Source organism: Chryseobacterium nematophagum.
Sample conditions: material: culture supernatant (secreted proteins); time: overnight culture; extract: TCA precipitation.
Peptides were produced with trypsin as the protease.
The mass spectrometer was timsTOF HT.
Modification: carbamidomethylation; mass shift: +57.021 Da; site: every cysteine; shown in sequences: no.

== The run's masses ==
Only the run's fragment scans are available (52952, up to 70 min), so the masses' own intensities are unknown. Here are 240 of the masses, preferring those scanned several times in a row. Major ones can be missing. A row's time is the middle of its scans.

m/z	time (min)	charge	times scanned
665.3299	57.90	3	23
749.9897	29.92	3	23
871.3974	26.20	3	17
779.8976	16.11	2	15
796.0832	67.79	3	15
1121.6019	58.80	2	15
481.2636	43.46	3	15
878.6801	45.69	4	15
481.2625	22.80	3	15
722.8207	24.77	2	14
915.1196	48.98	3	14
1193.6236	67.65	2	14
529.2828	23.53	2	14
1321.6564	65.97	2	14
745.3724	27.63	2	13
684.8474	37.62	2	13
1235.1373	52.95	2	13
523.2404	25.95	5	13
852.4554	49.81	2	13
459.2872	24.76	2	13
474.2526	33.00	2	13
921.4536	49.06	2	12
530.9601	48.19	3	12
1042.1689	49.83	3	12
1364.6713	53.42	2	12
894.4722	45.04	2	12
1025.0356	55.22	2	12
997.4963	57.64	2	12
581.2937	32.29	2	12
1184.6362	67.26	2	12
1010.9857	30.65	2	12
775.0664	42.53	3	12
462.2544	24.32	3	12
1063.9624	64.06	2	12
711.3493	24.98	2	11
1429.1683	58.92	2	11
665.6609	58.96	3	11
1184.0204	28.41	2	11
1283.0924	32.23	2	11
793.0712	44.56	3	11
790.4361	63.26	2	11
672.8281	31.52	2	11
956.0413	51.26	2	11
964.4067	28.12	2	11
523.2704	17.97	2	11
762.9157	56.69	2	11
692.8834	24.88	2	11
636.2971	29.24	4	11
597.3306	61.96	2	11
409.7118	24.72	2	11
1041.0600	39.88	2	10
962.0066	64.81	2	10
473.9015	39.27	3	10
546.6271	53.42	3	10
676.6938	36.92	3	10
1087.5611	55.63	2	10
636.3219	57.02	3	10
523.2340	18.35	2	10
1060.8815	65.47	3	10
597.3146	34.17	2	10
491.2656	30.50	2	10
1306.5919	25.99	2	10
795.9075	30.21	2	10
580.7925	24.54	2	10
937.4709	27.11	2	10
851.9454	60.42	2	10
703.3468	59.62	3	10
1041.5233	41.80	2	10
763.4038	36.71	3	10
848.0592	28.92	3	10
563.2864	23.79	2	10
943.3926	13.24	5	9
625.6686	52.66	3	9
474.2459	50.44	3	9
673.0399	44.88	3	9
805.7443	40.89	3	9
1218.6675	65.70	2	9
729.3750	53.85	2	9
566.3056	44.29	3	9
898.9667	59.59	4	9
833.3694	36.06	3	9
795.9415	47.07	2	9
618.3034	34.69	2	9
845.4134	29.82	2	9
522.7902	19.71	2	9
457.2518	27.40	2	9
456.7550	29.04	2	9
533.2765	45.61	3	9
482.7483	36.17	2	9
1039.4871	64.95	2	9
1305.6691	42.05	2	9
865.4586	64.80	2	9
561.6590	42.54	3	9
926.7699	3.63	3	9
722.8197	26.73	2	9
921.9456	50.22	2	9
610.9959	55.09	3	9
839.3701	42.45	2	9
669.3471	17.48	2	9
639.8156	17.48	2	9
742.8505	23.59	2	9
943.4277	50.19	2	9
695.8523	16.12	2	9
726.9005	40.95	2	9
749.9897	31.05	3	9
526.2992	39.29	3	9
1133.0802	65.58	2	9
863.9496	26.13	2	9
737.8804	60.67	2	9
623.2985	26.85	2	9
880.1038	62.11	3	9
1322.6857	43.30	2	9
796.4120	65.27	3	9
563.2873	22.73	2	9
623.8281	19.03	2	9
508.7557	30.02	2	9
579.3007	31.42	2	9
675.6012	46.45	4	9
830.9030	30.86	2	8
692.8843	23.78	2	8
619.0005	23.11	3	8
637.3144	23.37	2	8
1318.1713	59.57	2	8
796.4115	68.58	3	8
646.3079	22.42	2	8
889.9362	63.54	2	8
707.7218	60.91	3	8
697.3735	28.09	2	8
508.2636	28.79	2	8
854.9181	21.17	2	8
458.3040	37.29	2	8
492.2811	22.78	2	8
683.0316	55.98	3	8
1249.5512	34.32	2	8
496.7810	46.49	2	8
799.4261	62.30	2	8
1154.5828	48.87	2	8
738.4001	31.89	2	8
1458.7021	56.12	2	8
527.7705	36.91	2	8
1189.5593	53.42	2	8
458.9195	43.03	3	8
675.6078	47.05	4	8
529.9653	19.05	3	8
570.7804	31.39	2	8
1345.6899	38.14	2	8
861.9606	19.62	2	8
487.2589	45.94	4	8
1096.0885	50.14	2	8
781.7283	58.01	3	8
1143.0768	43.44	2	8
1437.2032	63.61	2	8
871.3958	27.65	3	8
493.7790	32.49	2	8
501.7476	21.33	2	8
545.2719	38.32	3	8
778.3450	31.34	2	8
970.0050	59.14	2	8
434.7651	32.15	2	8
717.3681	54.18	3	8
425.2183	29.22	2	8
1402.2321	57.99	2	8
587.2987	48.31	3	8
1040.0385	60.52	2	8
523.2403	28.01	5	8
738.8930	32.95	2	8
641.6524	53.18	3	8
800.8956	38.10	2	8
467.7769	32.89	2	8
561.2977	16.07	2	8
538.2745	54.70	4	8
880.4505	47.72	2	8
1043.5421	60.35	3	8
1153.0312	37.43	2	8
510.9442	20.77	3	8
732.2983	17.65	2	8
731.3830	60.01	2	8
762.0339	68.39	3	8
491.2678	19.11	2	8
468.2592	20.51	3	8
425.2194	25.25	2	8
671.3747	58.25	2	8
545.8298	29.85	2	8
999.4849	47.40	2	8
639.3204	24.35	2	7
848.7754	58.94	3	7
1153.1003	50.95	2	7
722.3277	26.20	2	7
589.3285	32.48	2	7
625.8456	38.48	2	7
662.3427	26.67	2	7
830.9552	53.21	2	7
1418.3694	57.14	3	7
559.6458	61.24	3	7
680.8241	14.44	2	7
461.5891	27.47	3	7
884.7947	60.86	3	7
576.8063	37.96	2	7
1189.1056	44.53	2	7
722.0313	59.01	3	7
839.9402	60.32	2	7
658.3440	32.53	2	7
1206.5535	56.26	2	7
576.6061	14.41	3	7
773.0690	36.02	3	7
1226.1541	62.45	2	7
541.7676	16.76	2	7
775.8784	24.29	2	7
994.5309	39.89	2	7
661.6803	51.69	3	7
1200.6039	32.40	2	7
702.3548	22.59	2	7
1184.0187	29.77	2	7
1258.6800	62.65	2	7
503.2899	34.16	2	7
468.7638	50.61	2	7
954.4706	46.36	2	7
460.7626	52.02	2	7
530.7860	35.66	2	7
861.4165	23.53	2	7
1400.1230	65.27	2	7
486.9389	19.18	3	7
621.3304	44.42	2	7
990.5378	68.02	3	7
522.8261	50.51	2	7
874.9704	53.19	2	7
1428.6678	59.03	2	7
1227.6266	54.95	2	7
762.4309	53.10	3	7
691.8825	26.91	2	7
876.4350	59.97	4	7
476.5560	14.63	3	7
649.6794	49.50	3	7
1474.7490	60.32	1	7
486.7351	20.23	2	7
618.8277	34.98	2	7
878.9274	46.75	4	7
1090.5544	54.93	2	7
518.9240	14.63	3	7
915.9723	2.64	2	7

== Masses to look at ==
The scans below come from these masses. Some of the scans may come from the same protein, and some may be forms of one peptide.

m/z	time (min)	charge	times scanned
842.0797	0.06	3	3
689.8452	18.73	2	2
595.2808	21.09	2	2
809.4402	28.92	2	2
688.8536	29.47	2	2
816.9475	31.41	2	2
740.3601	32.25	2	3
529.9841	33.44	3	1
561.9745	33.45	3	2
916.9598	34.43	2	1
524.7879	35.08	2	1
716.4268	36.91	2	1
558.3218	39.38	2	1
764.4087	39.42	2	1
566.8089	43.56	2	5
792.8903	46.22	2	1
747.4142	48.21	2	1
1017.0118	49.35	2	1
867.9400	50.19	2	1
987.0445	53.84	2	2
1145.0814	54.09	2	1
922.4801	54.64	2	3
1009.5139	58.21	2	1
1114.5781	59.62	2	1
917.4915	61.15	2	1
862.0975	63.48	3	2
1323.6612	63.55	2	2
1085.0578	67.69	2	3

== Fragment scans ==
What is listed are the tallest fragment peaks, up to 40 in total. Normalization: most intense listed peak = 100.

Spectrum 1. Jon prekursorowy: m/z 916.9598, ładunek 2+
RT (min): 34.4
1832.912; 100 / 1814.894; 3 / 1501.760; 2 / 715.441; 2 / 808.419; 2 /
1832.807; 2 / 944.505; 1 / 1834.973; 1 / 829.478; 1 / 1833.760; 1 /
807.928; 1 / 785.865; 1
Matched peaks:
715.441 y7
829.478 y8
944.505 y9
1501.760 y14
807.928 y15(2+)
785.865 b15-NH3(2+)
1832.912 precursor
Proposed sequence: SMLGENEKDNPLTASVK
Conf.: strong, 90%
Source protein: Glutamate--tRNA ligase (gltX, A0A3M7L6E8)

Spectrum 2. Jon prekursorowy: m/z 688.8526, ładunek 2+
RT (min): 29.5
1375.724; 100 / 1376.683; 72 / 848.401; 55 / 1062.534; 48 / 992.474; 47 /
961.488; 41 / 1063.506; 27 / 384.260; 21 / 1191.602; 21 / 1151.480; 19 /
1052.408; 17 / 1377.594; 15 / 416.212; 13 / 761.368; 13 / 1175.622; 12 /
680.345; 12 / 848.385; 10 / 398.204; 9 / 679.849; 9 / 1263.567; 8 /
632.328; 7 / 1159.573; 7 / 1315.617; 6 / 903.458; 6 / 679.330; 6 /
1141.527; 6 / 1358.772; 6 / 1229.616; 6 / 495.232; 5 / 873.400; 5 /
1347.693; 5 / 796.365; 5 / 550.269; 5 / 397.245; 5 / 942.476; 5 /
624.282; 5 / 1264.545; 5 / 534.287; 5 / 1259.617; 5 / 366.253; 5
Matched peaks:
632.328 y5
761.368 y6
848.401 y7
961.488 y8
1062.534 y9
1175.622 y10
416.212 b4
398.204 b4-H2O
679.849 precursor-H2O(2+)
680.345 precursor-NH3(2+)
Proposed sequence: NSLTLSEEEVQK
Conf.: very strong, 99%
Source protein: Glutamate--tRNA ligase (gltX, A0A3M7L6E8)

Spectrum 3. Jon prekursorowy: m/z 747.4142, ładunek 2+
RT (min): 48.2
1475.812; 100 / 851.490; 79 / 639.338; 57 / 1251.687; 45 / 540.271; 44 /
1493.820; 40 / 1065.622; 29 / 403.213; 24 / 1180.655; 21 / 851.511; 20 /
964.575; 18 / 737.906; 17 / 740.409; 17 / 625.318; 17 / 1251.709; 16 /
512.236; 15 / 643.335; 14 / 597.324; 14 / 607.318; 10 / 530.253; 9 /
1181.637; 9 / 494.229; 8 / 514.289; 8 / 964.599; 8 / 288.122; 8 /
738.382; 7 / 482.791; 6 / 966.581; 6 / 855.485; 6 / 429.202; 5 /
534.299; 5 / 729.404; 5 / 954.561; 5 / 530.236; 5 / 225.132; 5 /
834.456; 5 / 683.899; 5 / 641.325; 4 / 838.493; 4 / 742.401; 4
Matched peaks: none
Proposed sequence: unidentified

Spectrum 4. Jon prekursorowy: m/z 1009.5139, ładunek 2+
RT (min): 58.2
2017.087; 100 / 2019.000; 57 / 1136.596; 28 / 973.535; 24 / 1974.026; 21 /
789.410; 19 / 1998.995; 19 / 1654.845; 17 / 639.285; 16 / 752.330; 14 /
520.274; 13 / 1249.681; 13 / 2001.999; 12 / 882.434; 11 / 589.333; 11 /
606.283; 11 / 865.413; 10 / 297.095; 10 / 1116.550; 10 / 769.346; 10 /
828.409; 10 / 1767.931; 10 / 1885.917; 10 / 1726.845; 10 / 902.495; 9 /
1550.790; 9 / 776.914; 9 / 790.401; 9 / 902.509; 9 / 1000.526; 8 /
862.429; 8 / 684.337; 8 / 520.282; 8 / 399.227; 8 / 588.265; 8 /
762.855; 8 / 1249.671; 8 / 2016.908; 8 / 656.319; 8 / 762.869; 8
Matched peaks:
589.333 y6
789.410 y8
902.495 y9
973.535 y10
1136.596 y11
1249.681 y12
1654.845 y15
1767.931 y16
606.283 b5
769.346 b6
882.434 b7
1116.550 b9
752.330 b6-NH3
865.413 b7-NH3
1726.845 b15-NH3
Proposed sequence: YSLQNYLYAIEASNIAGK
Conf.: very strong, 99%
Source protein: Uncharacterized protein (D1632_04415, A0A3M7LDY3)

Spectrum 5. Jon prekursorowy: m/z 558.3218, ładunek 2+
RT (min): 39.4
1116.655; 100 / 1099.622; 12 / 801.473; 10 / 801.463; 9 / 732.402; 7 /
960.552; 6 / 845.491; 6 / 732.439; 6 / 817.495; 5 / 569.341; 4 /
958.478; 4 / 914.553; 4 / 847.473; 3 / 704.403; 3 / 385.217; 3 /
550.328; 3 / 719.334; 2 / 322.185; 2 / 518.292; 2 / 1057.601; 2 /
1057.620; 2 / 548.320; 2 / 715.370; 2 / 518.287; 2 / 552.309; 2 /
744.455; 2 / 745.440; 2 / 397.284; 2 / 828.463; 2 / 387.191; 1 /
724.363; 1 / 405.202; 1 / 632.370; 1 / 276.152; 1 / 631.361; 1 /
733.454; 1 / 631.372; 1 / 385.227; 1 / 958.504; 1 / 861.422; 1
Matched peaks:
276.152 y2
405.202 y3
518.287 y4
631.361 y5
744.455 y6
801.473 y7
914.553 y8
387.191 y3-H2O
Proposed sequence: SNIGLIIEEK
Conf.: strong, 90%
Source protein: Pirin family protein (D1632_15305, A0A3M7L856)

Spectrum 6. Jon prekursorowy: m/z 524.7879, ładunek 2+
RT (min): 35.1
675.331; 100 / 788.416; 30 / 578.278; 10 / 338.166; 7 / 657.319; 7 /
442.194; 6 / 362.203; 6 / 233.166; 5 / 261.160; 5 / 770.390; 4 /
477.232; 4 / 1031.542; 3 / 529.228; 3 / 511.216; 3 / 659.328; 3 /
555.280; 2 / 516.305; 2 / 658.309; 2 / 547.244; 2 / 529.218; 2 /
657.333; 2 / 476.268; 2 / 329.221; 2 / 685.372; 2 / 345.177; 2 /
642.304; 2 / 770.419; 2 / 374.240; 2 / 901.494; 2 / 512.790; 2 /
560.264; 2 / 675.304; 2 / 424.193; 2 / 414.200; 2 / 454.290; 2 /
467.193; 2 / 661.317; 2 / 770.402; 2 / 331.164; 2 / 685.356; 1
Matched peaks:
362.203 y3
477.232 y4
578.278 y5
675.331 y6
338.166 y6(2+)
788.416 y7
901.494 y8
261.160 b2
374.240 b3
345.177 y3-NH3
560.264 y5-H2O
657.319 y6-H2O
658.309 y6-NH3
770.402 y7-H2O
233.166 a2
442.194 int. PTDQ
529.228 int. PTDQS
Proposed sequence: FIIPTDQSK
Conf.: very strong, 99%
Source protein: DUF493 domain-containing protein (D1631_12670, A0A3M7THG5)

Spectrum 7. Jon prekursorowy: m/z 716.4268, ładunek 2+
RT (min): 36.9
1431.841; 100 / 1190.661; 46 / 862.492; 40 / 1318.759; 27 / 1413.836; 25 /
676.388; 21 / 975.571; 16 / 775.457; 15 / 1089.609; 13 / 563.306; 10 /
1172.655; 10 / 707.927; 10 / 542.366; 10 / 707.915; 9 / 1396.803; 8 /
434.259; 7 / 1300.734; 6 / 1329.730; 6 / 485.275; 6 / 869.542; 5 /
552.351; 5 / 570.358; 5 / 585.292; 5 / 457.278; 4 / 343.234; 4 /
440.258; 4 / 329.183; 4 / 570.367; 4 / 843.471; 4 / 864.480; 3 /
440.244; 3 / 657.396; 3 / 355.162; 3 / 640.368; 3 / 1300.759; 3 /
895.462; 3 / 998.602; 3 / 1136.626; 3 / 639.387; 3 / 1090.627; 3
Matched peaks:
434.259 y4
563.306 y5
676.388 y6
775.457 y7
862.492 y8
975.571 y9
1089.609 y10
1190.661 y11
1318.759 y12
343.234 b3
457.278 b4
570.358 b5
657.396 b6
869.542 b8
998.602 b9
1172.655 b11
1300.759 y12-H2O
440.244 b4-NH3
552.351 b5-H2O
639.387 b6-H2O
640.368 b6-NH3
542.366 a5
707.915 precursor-NH3(2+)
1431.841 precursor
329.183 int. TNI
Proposed sequence: LKTNISVIESSIK
Conf.: very strong, 99%
Source protein: Uncharacterized protein (D1632_04415, A0A3M7LDY3)

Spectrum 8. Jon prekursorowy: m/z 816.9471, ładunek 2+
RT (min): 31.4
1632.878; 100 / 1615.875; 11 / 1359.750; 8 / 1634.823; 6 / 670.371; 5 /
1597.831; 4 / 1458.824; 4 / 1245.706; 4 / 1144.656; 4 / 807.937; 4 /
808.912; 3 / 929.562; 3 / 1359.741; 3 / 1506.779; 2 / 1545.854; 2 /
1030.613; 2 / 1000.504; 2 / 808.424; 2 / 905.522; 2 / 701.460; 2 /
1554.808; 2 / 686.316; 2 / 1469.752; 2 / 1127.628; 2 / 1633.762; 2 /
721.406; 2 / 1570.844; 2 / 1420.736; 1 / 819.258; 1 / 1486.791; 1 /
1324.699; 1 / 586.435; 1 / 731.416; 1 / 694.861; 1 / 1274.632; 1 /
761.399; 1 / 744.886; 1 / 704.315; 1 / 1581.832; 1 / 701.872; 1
Matched peaks:
586.435 y5
701.460 y6
929.562 y8
1030.613 y9
1144.656 y10
1245.706 y11
1359.750 y12
1458.824 y13
1545.854 y14
704.315 b7
1274.632 b12
1486.791 b14
1127.628 y10-NH3
721.406 y13-NH3(2+)
686.316 b7-H2O
1469.752 b14-NH3
807.937 precursor-H2O(2+)
808.424 precursor-NH3(2+)
1632.878 precursor
Proposed sequence: SSVNTNTLDDKVLVK
Conf.: very strong, 99%
Source protein: Glutamate--tRNA ligase (gltX, A0A3M7L6E8)

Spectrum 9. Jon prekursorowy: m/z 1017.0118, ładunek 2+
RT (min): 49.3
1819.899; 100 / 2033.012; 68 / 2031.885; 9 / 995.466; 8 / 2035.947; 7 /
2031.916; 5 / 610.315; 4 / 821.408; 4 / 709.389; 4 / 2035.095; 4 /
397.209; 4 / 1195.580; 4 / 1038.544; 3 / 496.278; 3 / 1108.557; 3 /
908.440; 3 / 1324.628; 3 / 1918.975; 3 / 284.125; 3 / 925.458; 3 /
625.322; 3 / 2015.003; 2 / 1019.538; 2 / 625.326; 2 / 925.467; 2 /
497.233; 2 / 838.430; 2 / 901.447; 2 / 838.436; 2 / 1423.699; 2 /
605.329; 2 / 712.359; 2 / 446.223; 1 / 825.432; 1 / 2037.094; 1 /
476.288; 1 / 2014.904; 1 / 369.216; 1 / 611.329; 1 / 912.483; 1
Matched peaks:
476.288 y4
605.329 y5
821.408 y7
908.440 y8
995.466 y9
1108.557 y10
1195.580 y11
1324.628 y12
1423.699 y13
712.359 y13(2+)
1819.899 y17
1918.975 y18
497.233 b5
610.315 b6
709.389 b7
838.430 b8
925.467 b9
1038.544 b10
901.447 y17-H2O(2+)
2033.012 precursor
284.125 int. PGE
397.209 int. PGEI
496.278 int. PGEIV
625.322 int. PGEIVE
Proposed sequence: NVPGEIVESLSSSEESITR
Conf.: very strong, 99%
Source protein: Beta-casein (CSN2, P02666, Bos taurus), a common contaminant

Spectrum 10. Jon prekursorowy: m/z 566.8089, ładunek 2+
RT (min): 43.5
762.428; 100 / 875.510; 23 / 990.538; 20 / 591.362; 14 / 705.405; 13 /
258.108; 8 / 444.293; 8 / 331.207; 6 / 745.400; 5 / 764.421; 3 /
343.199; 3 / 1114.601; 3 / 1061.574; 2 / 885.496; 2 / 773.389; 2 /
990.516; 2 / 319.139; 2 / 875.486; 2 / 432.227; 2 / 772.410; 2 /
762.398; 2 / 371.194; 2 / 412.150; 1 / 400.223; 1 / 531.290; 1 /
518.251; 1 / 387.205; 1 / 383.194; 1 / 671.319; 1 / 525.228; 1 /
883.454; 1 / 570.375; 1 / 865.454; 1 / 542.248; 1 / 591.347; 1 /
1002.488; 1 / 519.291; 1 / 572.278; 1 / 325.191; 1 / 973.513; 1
Matched peaks:
331.207 y3
444.293 y4
591.362 y5
705.405 y6
762.428 y7
875.510 y8
990.538 y9
1061.574 y10
531.290 y10(2+)
258.108 b3
371.194 b4
745.400 y7-NH3
973.513 y9-NH3
525.228 b6-NH3
671.319 b7-H2O
343.199 a4
319.139 int. GNF
432.227 int. IGNF
Proposed sequence: AADIGNFLVGR
Conf.: very strong, 99%
Source protein: Pirin family protein (D1632_15305, A0A3M7L856)

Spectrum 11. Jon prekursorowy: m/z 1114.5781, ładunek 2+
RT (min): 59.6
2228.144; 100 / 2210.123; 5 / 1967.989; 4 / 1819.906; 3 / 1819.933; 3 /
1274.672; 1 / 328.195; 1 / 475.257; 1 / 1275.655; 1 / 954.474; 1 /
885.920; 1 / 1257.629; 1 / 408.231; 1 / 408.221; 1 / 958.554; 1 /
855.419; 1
Matched peaks:
475.257 y4
958.554 y8
1274.672 y11
1967.989 y16
408.231 b3
855.419 b6
954.474 b7
1257.629 y11-NH3
2228.144 precursor
Proposed sequence: FIFWNFVNSDKELIEQAK
Conf.: strong, 90%
Source protein: Pirin family protein (D1632_15305, A0A3M7L856)

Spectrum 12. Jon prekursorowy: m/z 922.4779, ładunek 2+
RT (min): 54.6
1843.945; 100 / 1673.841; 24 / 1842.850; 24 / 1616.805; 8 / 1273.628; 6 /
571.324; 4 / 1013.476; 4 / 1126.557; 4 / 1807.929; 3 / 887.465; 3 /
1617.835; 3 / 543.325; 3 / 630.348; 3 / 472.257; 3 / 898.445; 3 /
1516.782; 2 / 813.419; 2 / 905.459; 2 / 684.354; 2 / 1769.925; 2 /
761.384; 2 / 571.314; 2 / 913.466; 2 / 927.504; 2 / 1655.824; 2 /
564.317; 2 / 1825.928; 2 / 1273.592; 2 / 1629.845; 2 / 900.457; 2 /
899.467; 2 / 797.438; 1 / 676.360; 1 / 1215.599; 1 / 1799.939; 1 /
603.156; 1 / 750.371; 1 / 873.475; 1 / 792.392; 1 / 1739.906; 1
Matched peaks:
630.348 y6
761.384 y7
898.445 y8
1013.476 y9
1126.557 y10
1273.628 y11
1616.805 y14
1673.841 y15
472.257 b5
571.324 b6
1655.824 y15-H2O
913.466 precursor-H2O(2+)
1843.945 precursor
Proposed sequence: AVGPFVFIDHMGPSELK
Conf.: very strong, 99%
Source protein: Pirin family protein (D1632_15305, A0A3M7L856)

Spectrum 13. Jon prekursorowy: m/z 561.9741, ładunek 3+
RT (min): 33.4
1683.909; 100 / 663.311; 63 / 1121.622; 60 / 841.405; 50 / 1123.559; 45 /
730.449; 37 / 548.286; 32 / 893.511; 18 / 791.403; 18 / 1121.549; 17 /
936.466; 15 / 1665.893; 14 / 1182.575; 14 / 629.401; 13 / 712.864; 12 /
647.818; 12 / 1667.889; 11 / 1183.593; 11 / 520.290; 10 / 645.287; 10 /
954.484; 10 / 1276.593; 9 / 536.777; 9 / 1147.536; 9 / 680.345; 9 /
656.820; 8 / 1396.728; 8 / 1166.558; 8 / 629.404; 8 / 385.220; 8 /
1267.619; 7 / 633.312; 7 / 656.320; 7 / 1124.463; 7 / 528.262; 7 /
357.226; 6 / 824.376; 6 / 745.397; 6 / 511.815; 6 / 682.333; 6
Matched peaks:
629.401 y5
730.449 y6
893.511 y7
385.220 b3
548.286 b4
663.311 b5
791.403 b6
528.262 b8(2+)
656.320 b10(2+)
712.864 b11(2+)
936.466 b7-H2O
1166.558 b9-NH3
357.226 a3
520.290 a4
1683.909 precursor
656.820 b10(2+) 13C
Proposed sequence: RDIYDKYTQQILK
Conf.: very strong, 99%
Source protein: Glutamate--tRNA ligase (gltX, A0A3M7L6E8)

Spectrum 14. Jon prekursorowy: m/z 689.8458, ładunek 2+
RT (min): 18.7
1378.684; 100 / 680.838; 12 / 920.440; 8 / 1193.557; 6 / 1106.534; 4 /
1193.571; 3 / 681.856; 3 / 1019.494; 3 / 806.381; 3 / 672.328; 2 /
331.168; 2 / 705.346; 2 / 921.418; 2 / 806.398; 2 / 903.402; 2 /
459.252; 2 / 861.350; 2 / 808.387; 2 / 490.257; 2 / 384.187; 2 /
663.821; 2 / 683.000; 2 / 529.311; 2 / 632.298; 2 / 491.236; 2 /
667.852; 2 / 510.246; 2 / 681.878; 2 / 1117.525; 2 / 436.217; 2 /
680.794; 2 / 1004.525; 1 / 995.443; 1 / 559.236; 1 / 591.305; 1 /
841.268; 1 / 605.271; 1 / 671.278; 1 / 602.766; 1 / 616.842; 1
Matched peaks:
490.257 y4
591.305 y5
705.346 y6
806.381 y7
920.440 y8
1019.494 y9
510.246 y9(2+)
1106.534 y10
1193.571 y11
459.252 b5
903.402 y8-NH3
436.217 b9-H2O(2+)
680.838 precursor-H2O(2+)
1378.684 precursor
Proposed sequence: GKSSVNTNTLDDK
Conf.: very strong, 99%
Source protein: Glutamate--tRNA ligase (gltX, A0A3M7L6E8)

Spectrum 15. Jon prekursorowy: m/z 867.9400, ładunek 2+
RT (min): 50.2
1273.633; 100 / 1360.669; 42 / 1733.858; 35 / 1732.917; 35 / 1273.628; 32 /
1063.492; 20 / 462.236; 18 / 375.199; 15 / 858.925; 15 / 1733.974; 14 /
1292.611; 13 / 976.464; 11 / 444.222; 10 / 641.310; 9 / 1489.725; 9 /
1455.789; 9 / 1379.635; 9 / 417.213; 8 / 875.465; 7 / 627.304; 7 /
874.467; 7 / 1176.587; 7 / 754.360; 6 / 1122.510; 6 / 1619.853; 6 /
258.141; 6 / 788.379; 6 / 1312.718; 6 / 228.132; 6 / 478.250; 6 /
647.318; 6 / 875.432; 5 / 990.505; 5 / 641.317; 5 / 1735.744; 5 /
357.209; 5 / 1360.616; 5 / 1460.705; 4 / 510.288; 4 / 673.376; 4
Matched peaks:
478.250 y4
641.317 y5
788.379 y6
976.464 y8
1063.492 y9
1176.587 y10
1273.633 y11
1360.669 y12
754.360 y13(2+)
228.132 b2
375.199 b3
462.236 b4
1489.725 y13-H2O
444.222 b4-H2O
858.925 precursor-H2O(2+)
Proposed sequence: LNFSPLSTSFYTETK
Conf.: very strong, 99%
Source protein: Uncharacterized protein (D1632_04415, A0A3M7LDY3)

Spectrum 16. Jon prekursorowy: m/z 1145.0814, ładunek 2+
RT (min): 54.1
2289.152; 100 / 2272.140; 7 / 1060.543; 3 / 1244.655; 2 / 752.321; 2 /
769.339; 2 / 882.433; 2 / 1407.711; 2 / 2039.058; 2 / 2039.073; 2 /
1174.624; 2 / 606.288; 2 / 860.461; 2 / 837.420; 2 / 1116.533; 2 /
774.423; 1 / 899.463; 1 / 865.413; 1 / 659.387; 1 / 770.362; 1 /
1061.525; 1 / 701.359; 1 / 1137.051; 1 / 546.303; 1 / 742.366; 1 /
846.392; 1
Compared with scan 4, the neutral mass is about 271.13 Da heavier. The peaks in common include scan 4's b5, b6, b7 and b9. Moved by the same mass: scan 4's y6 to 860.461 (y8 here), y8 to 1060.543 (y10 here), y10 to 1244.655 (y12 here), y11 to 1407.711 (y13 here), y16 to 2039.058 (y18 here).
Matched peaks:
546.303 y5
659.387 y6
860.461 y8
1060.543 y10
1244.655 y12
1407.711 y13
899.463 y16(2+)
2039.058 y18
606.288 b5
769.339 b6
882.433 b7
1116.533 b9
752.321 b6-NH3
865.413 b7-NH3
2289.152 precursor
Proposed sequence: YSLQNYLYAIEASNIAGKDR
Conf.: very strong, 99%
Source protein: Uncharacterized protein (D1632_04415, A0A3M7LDY3)

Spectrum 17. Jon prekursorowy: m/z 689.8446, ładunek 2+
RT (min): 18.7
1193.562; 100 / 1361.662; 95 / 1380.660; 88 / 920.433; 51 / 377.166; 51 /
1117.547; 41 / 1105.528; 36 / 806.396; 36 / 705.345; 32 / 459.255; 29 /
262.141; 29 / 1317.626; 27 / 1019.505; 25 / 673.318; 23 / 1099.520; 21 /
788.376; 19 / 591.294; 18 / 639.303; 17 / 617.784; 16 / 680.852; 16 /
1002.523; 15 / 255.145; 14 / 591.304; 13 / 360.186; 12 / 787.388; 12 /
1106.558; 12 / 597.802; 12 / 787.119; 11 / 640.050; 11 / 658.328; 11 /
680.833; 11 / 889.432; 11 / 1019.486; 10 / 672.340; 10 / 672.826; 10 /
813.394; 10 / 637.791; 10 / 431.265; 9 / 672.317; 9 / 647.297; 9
Same precursor as scan 14 and at about the same time. Recurring here: that scan's b5, y5, y6, y7, y8, y9 and y11.
Matched peaks:
262.141 y2
377.166 y3
591.294 y5
705.345 y6
806.396 y7
920.433 y8
1019.505 y9
1193.562 y11
360.186 b4
459.255 b5
788.376 b8
889.432 b9
1002.523 b10
1117.547 b11
255.145 b3-H2O
1099.520 b11-H2O
680.833 precursor-H2O(2+)
Proposed sequence: GKSSVNTNTLDDK
Conf.: very strong, 99%
Source protein: Glutamate--tRNA ligase (gltX, A0A3M7L6E8)

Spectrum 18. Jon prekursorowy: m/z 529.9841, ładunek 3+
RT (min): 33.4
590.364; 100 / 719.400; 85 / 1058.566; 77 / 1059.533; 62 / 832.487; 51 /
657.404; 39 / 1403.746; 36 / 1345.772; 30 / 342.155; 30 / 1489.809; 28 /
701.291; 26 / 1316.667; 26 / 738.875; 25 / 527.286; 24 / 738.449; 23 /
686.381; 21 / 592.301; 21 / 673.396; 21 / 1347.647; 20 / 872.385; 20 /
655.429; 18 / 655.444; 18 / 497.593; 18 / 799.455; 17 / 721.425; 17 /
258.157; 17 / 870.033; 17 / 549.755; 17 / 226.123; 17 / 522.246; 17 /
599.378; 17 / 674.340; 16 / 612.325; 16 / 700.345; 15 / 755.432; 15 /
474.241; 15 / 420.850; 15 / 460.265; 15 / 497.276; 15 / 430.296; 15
Against scan 7, this peptide measures about 156.09 Da heavier. Shared peaks include that scan's b6. Moved by the same mass: that scan's y4 to 590.364 (y5 here), y5 to 719.400 (y6 here), y6 to 832.487 (y7 here).
Matched peaks:
590.364 y5
719.400 y6
832.487 y7
657.404 b6
738.449 b7-H2O
Proposed sequence: LKTNISVIESSIKR
Conf.: strong, 90%
Source protein: Uncharacterized protein (D1632_04415, A0A3M7LDY3)

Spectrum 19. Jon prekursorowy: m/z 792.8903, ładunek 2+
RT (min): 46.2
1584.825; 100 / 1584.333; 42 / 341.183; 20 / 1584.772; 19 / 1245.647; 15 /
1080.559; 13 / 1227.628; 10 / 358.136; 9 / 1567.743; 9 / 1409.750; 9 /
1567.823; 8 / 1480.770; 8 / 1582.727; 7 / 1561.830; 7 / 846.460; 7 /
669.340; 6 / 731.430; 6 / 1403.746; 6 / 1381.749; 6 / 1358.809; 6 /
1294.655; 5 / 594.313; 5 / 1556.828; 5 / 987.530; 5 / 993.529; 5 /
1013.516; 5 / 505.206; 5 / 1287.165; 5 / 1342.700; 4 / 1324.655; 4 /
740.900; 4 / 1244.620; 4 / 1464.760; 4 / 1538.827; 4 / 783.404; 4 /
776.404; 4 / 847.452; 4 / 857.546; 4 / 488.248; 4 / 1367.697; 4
Matched peaks:
731.430 y7
846.460 y8
993.529 y9
1080.559 y10
1227.628 y11
358.136 b3
505.206 b4
669.340 y12-H2O(2+)
Proposed sequence: NDQFSFDESAALIK
Conf.: strong, 90%
Source protein: Glutamate--tRNA ligase (gltX, A0A3M7L6E8)

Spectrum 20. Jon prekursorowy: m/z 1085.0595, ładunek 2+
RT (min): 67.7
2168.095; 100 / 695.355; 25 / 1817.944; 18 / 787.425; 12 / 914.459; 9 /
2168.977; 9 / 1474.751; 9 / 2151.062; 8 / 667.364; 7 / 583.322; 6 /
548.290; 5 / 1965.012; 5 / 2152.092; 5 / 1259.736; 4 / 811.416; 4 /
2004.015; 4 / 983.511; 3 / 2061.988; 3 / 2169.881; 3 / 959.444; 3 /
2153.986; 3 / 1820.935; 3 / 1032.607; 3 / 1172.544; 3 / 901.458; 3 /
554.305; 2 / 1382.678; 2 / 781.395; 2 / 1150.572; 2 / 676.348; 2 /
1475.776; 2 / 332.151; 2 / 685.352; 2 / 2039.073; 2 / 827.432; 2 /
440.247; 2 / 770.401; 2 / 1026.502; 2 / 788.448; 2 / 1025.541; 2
Matched peaks:
787.425 y8
1150.572 y11
1474.751 y14
811.416 y15(2+)
1817.944 y17
1965.012 y18
548.290 b5
695.355 b6
1382.678 b12
770.401 y8-NH3
2004.015 y19-H2O
667.364 a6
Proposed sequence: FGFPVFPLNFTDPATGNISK
Conf.: strong, 90%
Source protein: Glutamate--tRNA ligase (gltX, A0A3M7L6E8)

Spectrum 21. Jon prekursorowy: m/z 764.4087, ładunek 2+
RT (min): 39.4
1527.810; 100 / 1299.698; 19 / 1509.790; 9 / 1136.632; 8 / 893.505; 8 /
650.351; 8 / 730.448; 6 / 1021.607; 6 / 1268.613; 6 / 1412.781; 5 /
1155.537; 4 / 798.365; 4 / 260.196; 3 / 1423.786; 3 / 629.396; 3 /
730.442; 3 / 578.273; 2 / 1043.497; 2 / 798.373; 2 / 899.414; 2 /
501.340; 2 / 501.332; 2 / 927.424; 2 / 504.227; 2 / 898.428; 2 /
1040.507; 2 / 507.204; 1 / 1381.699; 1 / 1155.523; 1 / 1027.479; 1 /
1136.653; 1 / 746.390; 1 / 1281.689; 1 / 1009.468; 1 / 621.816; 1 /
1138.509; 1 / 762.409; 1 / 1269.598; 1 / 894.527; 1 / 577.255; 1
Against scan 13, this peptide measures about 156.10 Da lighter. Recurring here: that scan's y5, y6 and y7. Moved by the same mass, divided by the ion's charge: scan 13's b5 to 507.204 (b4 here), b10(2+) to 578.273 (b9(2+) here).
Matched peaks:
260.196 y2
501.340 y4
629.396 y5
730.448 y6
893.505 y7
1021.607 y8
1136.632 y9
1299.698 y10
650.351 y10(2+)
1412.781 y11
507.204 b4
798.365 b6
899.414 b7
1027.479 b8
1155.537 b9
578.273 b9(2+)
1268.613 b10
1381.699 b11
1281.689 y10-H2O
1009.468 b8-H2O
1138.509 b9-NH3
1527.810 precursor
Proposed sequence: DIYDKYTQQILK
Conf.: very strong, 99%
Source protein: Glutamate--tRNA ligase (gltX, A0A3M7L6E8)

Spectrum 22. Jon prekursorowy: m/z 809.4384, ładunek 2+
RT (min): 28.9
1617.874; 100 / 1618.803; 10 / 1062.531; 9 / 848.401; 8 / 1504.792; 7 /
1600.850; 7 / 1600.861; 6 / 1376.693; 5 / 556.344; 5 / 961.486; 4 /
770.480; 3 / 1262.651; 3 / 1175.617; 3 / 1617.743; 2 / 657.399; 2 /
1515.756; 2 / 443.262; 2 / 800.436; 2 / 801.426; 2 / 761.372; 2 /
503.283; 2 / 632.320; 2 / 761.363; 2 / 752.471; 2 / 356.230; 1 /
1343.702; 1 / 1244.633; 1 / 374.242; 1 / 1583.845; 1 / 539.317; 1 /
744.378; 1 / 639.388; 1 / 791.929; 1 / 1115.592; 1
Compared with scan 2, this peptide measures about 241.17 Da heavier. Recurring here: scan 2's y5, y6, y7, y8, y9 and y10. Shifted by that mass: scan 2's b4 to 657.399 (b6 here).
Matched peaks:
374.242 y3
503.283 y4
632.320 y5
761.363 y6
848.401 y7
961.486 y8
1062.531 y9
1175.617 y10
1262.651 y11
1376.693 y12
1504.792 y13
356.230 b3
443.262 b4
556.344 b5
657.399 b6
770.480 b7
1115.592 b10
1244.633 b11
1343.702 b12
744.378 y13-NH3(2+)
539.317 b5-NH3
639.388 b6-H2O
752.471 b7-H2O
800.436 precursor-H2O(2+)
1617.874 precursor
Proposed sequence: LKNSLTLSEEEVQK
Conf.: very strong, 99%
Source protein: Glutamate--tRNA ligase (gltX, A0A3M7L6E8)

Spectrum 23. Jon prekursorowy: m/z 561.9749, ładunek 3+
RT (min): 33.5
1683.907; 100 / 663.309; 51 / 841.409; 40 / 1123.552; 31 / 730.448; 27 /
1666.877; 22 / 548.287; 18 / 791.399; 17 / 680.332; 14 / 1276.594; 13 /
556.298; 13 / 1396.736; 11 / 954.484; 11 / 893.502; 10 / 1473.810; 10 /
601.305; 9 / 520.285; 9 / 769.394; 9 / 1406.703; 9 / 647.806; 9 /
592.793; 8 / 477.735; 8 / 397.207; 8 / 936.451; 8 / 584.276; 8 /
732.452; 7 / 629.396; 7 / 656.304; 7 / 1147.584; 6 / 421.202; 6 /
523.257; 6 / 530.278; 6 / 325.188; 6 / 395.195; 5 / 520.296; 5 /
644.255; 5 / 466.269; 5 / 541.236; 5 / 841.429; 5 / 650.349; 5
The same precursor as scan 13 and at about the same time. The peaks in common include scan 13's b4, b5, b6, y5, y6 and y7.
Matched peaks:
629.396 y5
730.448 y6
893.502 y7
650.349 y10(2+)
548.287 b4
663.309 b5
791.399 b6
954.484 b7
477.735 b7(2+)
769.394 b12(2+)
530.278 b4-H2O
936.451 b7-H2O
647.806 b10-NH3(2+)
1406.703 b11-H2O
520.285 a4
556.298 precursor-NH3(3+)
1683.907 precursor
Proposed sequence: RDIYDKYTQQILK
Conf.: very strong, 99%
Source protein: Glutamate--tRNA ligase (gltX, A0A3M7L6E8)

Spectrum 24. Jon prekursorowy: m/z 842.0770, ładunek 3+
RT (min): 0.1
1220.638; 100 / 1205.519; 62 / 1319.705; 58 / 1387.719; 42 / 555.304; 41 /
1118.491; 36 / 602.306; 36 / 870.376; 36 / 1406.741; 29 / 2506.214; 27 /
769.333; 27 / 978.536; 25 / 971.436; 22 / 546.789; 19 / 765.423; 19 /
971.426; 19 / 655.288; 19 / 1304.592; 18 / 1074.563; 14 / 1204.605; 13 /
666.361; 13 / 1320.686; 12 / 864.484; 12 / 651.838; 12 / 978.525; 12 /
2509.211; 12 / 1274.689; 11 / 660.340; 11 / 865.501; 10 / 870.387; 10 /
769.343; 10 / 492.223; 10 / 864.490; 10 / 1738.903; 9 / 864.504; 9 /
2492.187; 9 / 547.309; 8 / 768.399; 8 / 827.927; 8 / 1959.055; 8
Matched peaks:
492.223 y4
655.288 y5
769.333 y6
870.376 y7
971.426 y8
1118.491 y9
1205.519 y10
1304.592 y11
666.361 b7
765.423 b8
864.490 b9
978.536 b10
546.789 b11(2+)
1220.638 b12
1319.705 b13
1406.741 b14
827.927 b16(2+)
1074.563 b11-H2O
602.306 b12-NH3(2+)
651.838 b13-NH3(2+)
768.399 b15-H2O(2+)
Proposed sequence: TGGTVHIVVNNQVSFTTNYMDAR
Conf.: very strong, 99%
Source protein: oxoglutarate dehydrogenase (succinyl-transferring) (D1632_12025, A0A3M7L816)

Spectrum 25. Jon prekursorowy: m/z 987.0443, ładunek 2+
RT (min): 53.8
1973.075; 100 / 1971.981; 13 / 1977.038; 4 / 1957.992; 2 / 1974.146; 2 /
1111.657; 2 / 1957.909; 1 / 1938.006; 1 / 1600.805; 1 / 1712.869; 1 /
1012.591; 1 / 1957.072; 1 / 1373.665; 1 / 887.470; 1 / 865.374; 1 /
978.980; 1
Matched peaks:
887.470 y15(2+)
1373.665 b12
1600.805 b14
1973.075 precursor
Proposed sequence: KAWNESTSEILNNLILK
Conf.: weak, 60%
Source protein: Glutamate--tRNA ligase (gltX, A0A3M7L6E8), if the peptide is right

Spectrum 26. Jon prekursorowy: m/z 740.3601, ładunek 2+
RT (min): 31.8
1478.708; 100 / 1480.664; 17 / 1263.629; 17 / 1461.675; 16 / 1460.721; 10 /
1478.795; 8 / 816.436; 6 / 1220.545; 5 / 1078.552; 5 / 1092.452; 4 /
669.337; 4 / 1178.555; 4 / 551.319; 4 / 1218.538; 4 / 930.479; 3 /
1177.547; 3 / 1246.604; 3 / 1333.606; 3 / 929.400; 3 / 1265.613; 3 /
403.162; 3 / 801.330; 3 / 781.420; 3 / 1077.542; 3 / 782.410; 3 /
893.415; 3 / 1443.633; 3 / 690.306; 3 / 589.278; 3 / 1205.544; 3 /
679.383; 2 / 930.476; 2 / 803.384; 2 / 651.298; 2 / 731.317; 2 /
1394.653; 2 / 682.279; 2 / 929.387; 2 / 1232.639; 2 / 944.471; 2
Matched peaks:
551.319 y4
679.383 y5
816.436 y6
930.479 y7
1077.542 y8
1263.629 y9
403.162 b3
801.330 b6
929.387 b7
1092.452 b8
1205.544 b9
1333.606 b10
1246.604 y9-NH3
1177.547 a9
1178.555 a9 13C
Proposed sequence: SEWFNHQYIQK
Conf.: very strong, 99%
Source protein: Glutamate--tRNA ligase (gltX, A0A3M7L6E8)

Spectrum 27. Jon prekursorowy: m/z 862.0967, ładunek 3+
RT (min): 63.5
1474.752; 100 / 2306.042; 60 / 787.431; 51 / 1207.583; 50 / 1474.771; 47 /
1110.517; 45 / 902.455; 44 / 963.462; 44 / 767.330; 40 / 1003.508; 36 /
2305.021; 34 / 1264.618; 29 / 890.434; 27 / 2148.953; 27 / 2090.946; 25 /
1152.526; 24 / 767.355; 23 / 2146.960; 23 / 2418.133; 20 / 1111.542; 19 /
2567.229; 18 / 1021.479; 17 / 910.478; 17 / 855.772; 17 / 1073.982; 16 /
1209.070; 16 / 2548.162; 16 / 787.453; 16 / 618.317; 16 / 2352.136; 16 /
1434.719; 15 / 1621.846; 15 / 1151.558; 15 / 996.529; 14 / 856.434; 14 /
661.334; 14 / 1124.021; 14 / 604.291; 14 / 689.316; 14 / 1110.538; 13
Compared with scan 20, this peptide measures about 415.16 Da heavier. The peaks in common include scan 20's y8 and y14. Moved by the same mass: that scan's b5 to 963.462 (b9 here), b6 to 1110.517 (b10 here).
Matched peaks:
787.431 y8
902.455 y9
1003.508 y10
1264.618 y12
1474.752 y14
1621.846 y15
767.330 b7
963.462 b9
1110.517 b10
1207.583 b11
604.291 b11(2+)
1434.719 b13
890.434 b16-H2O(2+)
856.434 precursor-NH3(3+)
Proposed sequence: DGDKFGFPVFPLNFTDPATGNISK
Conf.: strong, 90%
Source protein: Glutamate--tRNA ligase (gltX, A0A3M7L6E8)

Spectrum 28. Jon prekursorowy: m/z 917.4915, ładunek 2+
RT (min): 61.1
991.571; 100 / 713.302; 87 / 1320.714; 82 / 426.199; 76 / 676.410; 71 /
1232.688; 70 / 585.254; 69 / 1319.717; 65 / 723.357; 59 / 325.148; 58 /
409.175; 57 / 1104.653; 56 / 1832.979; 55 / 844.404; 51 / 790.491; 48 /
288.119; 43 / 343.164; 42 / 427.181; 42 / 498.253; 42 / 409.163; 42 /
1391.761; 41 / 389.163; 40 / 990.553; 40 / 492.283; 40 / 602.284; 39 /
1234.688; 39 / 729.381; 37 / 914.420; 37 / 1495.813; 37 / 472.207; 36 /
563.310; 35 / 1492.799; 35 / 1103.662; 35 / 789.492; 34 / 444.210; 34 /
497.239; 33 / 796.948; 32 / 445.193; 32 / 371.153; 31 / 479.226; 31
Matched peaks:
492.283 y4
563.310 y5
676.410 y6
789.492 y7
990.553 y9
1103.662 y10
1232.688 y11
1319.717 y12
343.164 b3
444.210 b4
602.284 b6
844.404 b8
325.148 b3-H2O
426.199 b4-H2O
427.181 b4-NH3
497.239 b5-H2O
585.254 b6-NH3
713.302 b7-H2O
914.420 b9-NH3
288.119 int. ASE
1320.714 y12 13C
Proposed sequence: ENVTASEISNLIATFPK
Conf.: very strong, 99%
Source protein: Uncharacterized protein (D1632_04415, A0A3M7LDY3)

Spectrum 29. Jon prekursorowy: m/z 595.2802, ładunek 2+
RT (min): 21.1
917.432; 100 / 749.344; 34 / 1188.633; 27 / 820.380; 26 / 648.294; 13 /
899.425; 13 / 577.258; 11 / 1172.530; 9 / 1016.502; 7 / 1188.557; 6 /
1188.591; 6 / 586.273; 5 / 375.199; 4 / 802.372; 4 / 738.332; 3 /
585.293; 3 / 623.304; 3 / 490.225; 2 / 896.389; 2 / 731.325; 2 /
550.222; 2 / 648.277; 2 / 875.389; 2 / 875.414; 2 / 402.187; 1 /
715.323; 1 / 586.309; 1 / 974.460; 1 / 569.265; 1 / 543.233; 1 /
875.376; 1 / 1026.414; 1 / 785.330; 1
Matched peaks:
623.304 y5
738.332 y6
875.389 y7
974.460 y8
550.222 b5-NH3
896.389 b8-H2O
1026.414 b9-NH3
586.273 precursor-H2O(2+)
Proposed sequence: QSVHDFAEEK
Conf.: strong, 90%
Source protein: Glutamate--tRNA ligase (gltX, A0A3M7L6E8)
Probable second peptide in the scan: ATVPATASDAER/2 at m/z 594.80, with y3 375.199, y4 490.225, y5 577.258, y6 648.294, y7 749.344, y8 820.380, y9 917.432, y10 1016.502

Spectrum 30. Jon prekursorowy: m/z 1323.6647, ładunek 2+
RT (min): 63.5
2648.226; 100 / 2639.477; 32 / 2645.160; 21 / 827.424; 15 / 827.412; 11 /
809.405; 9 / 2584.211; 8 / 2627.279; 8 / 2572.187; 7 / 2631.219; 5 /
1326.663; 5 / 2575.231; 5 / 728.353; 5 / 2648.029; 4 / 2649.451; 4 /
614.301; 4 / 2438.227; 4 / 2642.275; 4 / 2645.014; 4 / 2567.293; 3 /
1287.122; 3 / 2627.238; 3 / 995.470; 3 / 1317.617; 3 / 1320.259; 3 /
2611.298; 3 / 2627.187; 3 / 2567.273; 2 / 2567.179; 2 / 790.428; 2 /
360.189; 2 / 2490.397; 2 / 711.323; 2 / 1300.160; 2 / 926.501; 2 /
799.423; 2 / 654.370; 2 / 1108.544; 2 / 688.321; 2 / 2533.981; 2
Matched peaks:
995.470 y9
1108.544 y10
614.301 b5
827.412 b7
711.323 b6-NH3
809.405 b7-H2O
Proposed sequence: ELEELNVPGEIVESLSSSEESITR
Conf.: weak, 60%
Source protein: Beta-casein (CSN2, P02666, Bos taurus), a common contaminant, if the peptide is right

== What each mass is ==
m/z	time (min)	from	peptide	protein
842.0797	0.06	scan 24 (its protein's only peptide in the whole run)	TGGTVHIVVNNQVSFTTNYMDAR	oxoglutarate dehydrogenase (succinyl-transferring) (A0A3M7L816) (rests on one peptide)
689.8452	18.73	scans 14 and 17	GKSSVNTNTLDDK	gltX
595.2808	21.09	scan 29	QSVHDFAEEK	gltX
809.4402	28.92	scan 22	LKNSLTLSEEEVQK	gltX
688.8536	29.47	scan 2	NSLTLSEEEVQK	gltX
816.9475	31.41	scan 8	SSVNTNTLDDKVLVK	gltX
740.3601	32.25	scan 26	SEWFNHQYIQK	gltX
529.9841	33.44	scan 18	LKTNISVIESSIKR	Uncharacterized protein (A0A3M7LDY3)
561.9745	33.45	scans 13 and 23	RDIYDKYTQQILK	gltX
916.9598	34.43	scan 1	SMLGENEKDNPLTASVK	gltX
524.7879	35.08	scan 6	FIIPTDQSK	DUF493 domain-containing protein (A0A3M7THG5)
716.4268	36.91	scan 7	LKTNISVIESSIK	Uncharacterized protein (A0A3M7LDY3)
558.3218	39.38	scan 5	SNIGLIIEEK	Pirin family protein (A0A3M7L856)
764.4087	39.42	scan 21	DIYDKYTQQILK	gltX
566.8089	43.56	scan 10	AADIGNFLVGR	Pirin family protein (A0A3M7L856)
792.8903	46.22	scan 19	NDQFSFDESAALIK	gltX
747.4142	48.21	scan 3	unlabelled	-
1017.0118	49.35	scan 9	NVPGEIVESLSSSEESITR	CSN2 of Bos taurus, a contaminant
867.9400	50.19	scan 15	LNFSPLSTSFYTETK	Uncharacterized protein (A0A3M7LDY3)
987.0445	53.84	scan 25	KAWNESTSEILNNLILK (uncertain)	gltX, if the peptide is right
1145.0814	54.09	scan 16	YSLQNYLYAIEASNIAGKDR	Uncharacterized protein (A0A3M7LDY3)
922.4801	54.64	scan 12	AVGPFVFIDHMGPSELK	Pirin family protein (A0A3M7L856)
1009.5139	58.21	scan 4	YSLQNYLYAIEASNIAGK	Uncharacterized protein (A0A3M7LDY3)
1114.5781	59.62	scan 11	FIFWNFVNSDKELIEQAK	Pirin family protein (A0A3M7L856)
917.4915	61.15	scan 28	ENVTASEISNLIATFPK	Uncharacterized protein (A0A3M7LDY3)
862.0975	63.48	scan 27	DGDKFGFPVFPLNFTDPATGNISK	gltX
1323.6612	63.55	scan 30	ELEELNVPGEIVESLSSSEESITR (uncertain)	CSN2 of Bos taurus, a contaminant, if the peptide is right
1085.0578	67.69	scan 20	FGFPVFPLNFTDPATGNISK	gltX

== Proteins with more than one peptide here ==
- Scans 1, 2, 8, 13, 14, 17, 19, 20, 21, 22, 23, 26, 27 and 29: 12 peptides of Glutamate--tRNA ligase (gltX, A0A3M7L6E8). These scans cover residues 88-100, 138-151, 179-195, 280-293, 306-322, 337-360, 416-426 and 517-526 of its 578 residues. Scan 25 may belong here too.
- Scans 4, 7, 15, 16, 18 and 28: 6 peptides of Uncharacterized protein (D1632_04415, A0A3M7LDY3). These scans cover residues 22-36, 54-70, 85-104 and 138-151 of its 152 residues.
- Scans 5, 10, 11 and 12: 4 peptides of Pirin family protein (D1632_15305, A0A3M7L856). These scans cover residues 2-22, 31-47 and 250-267 of its 300 residues.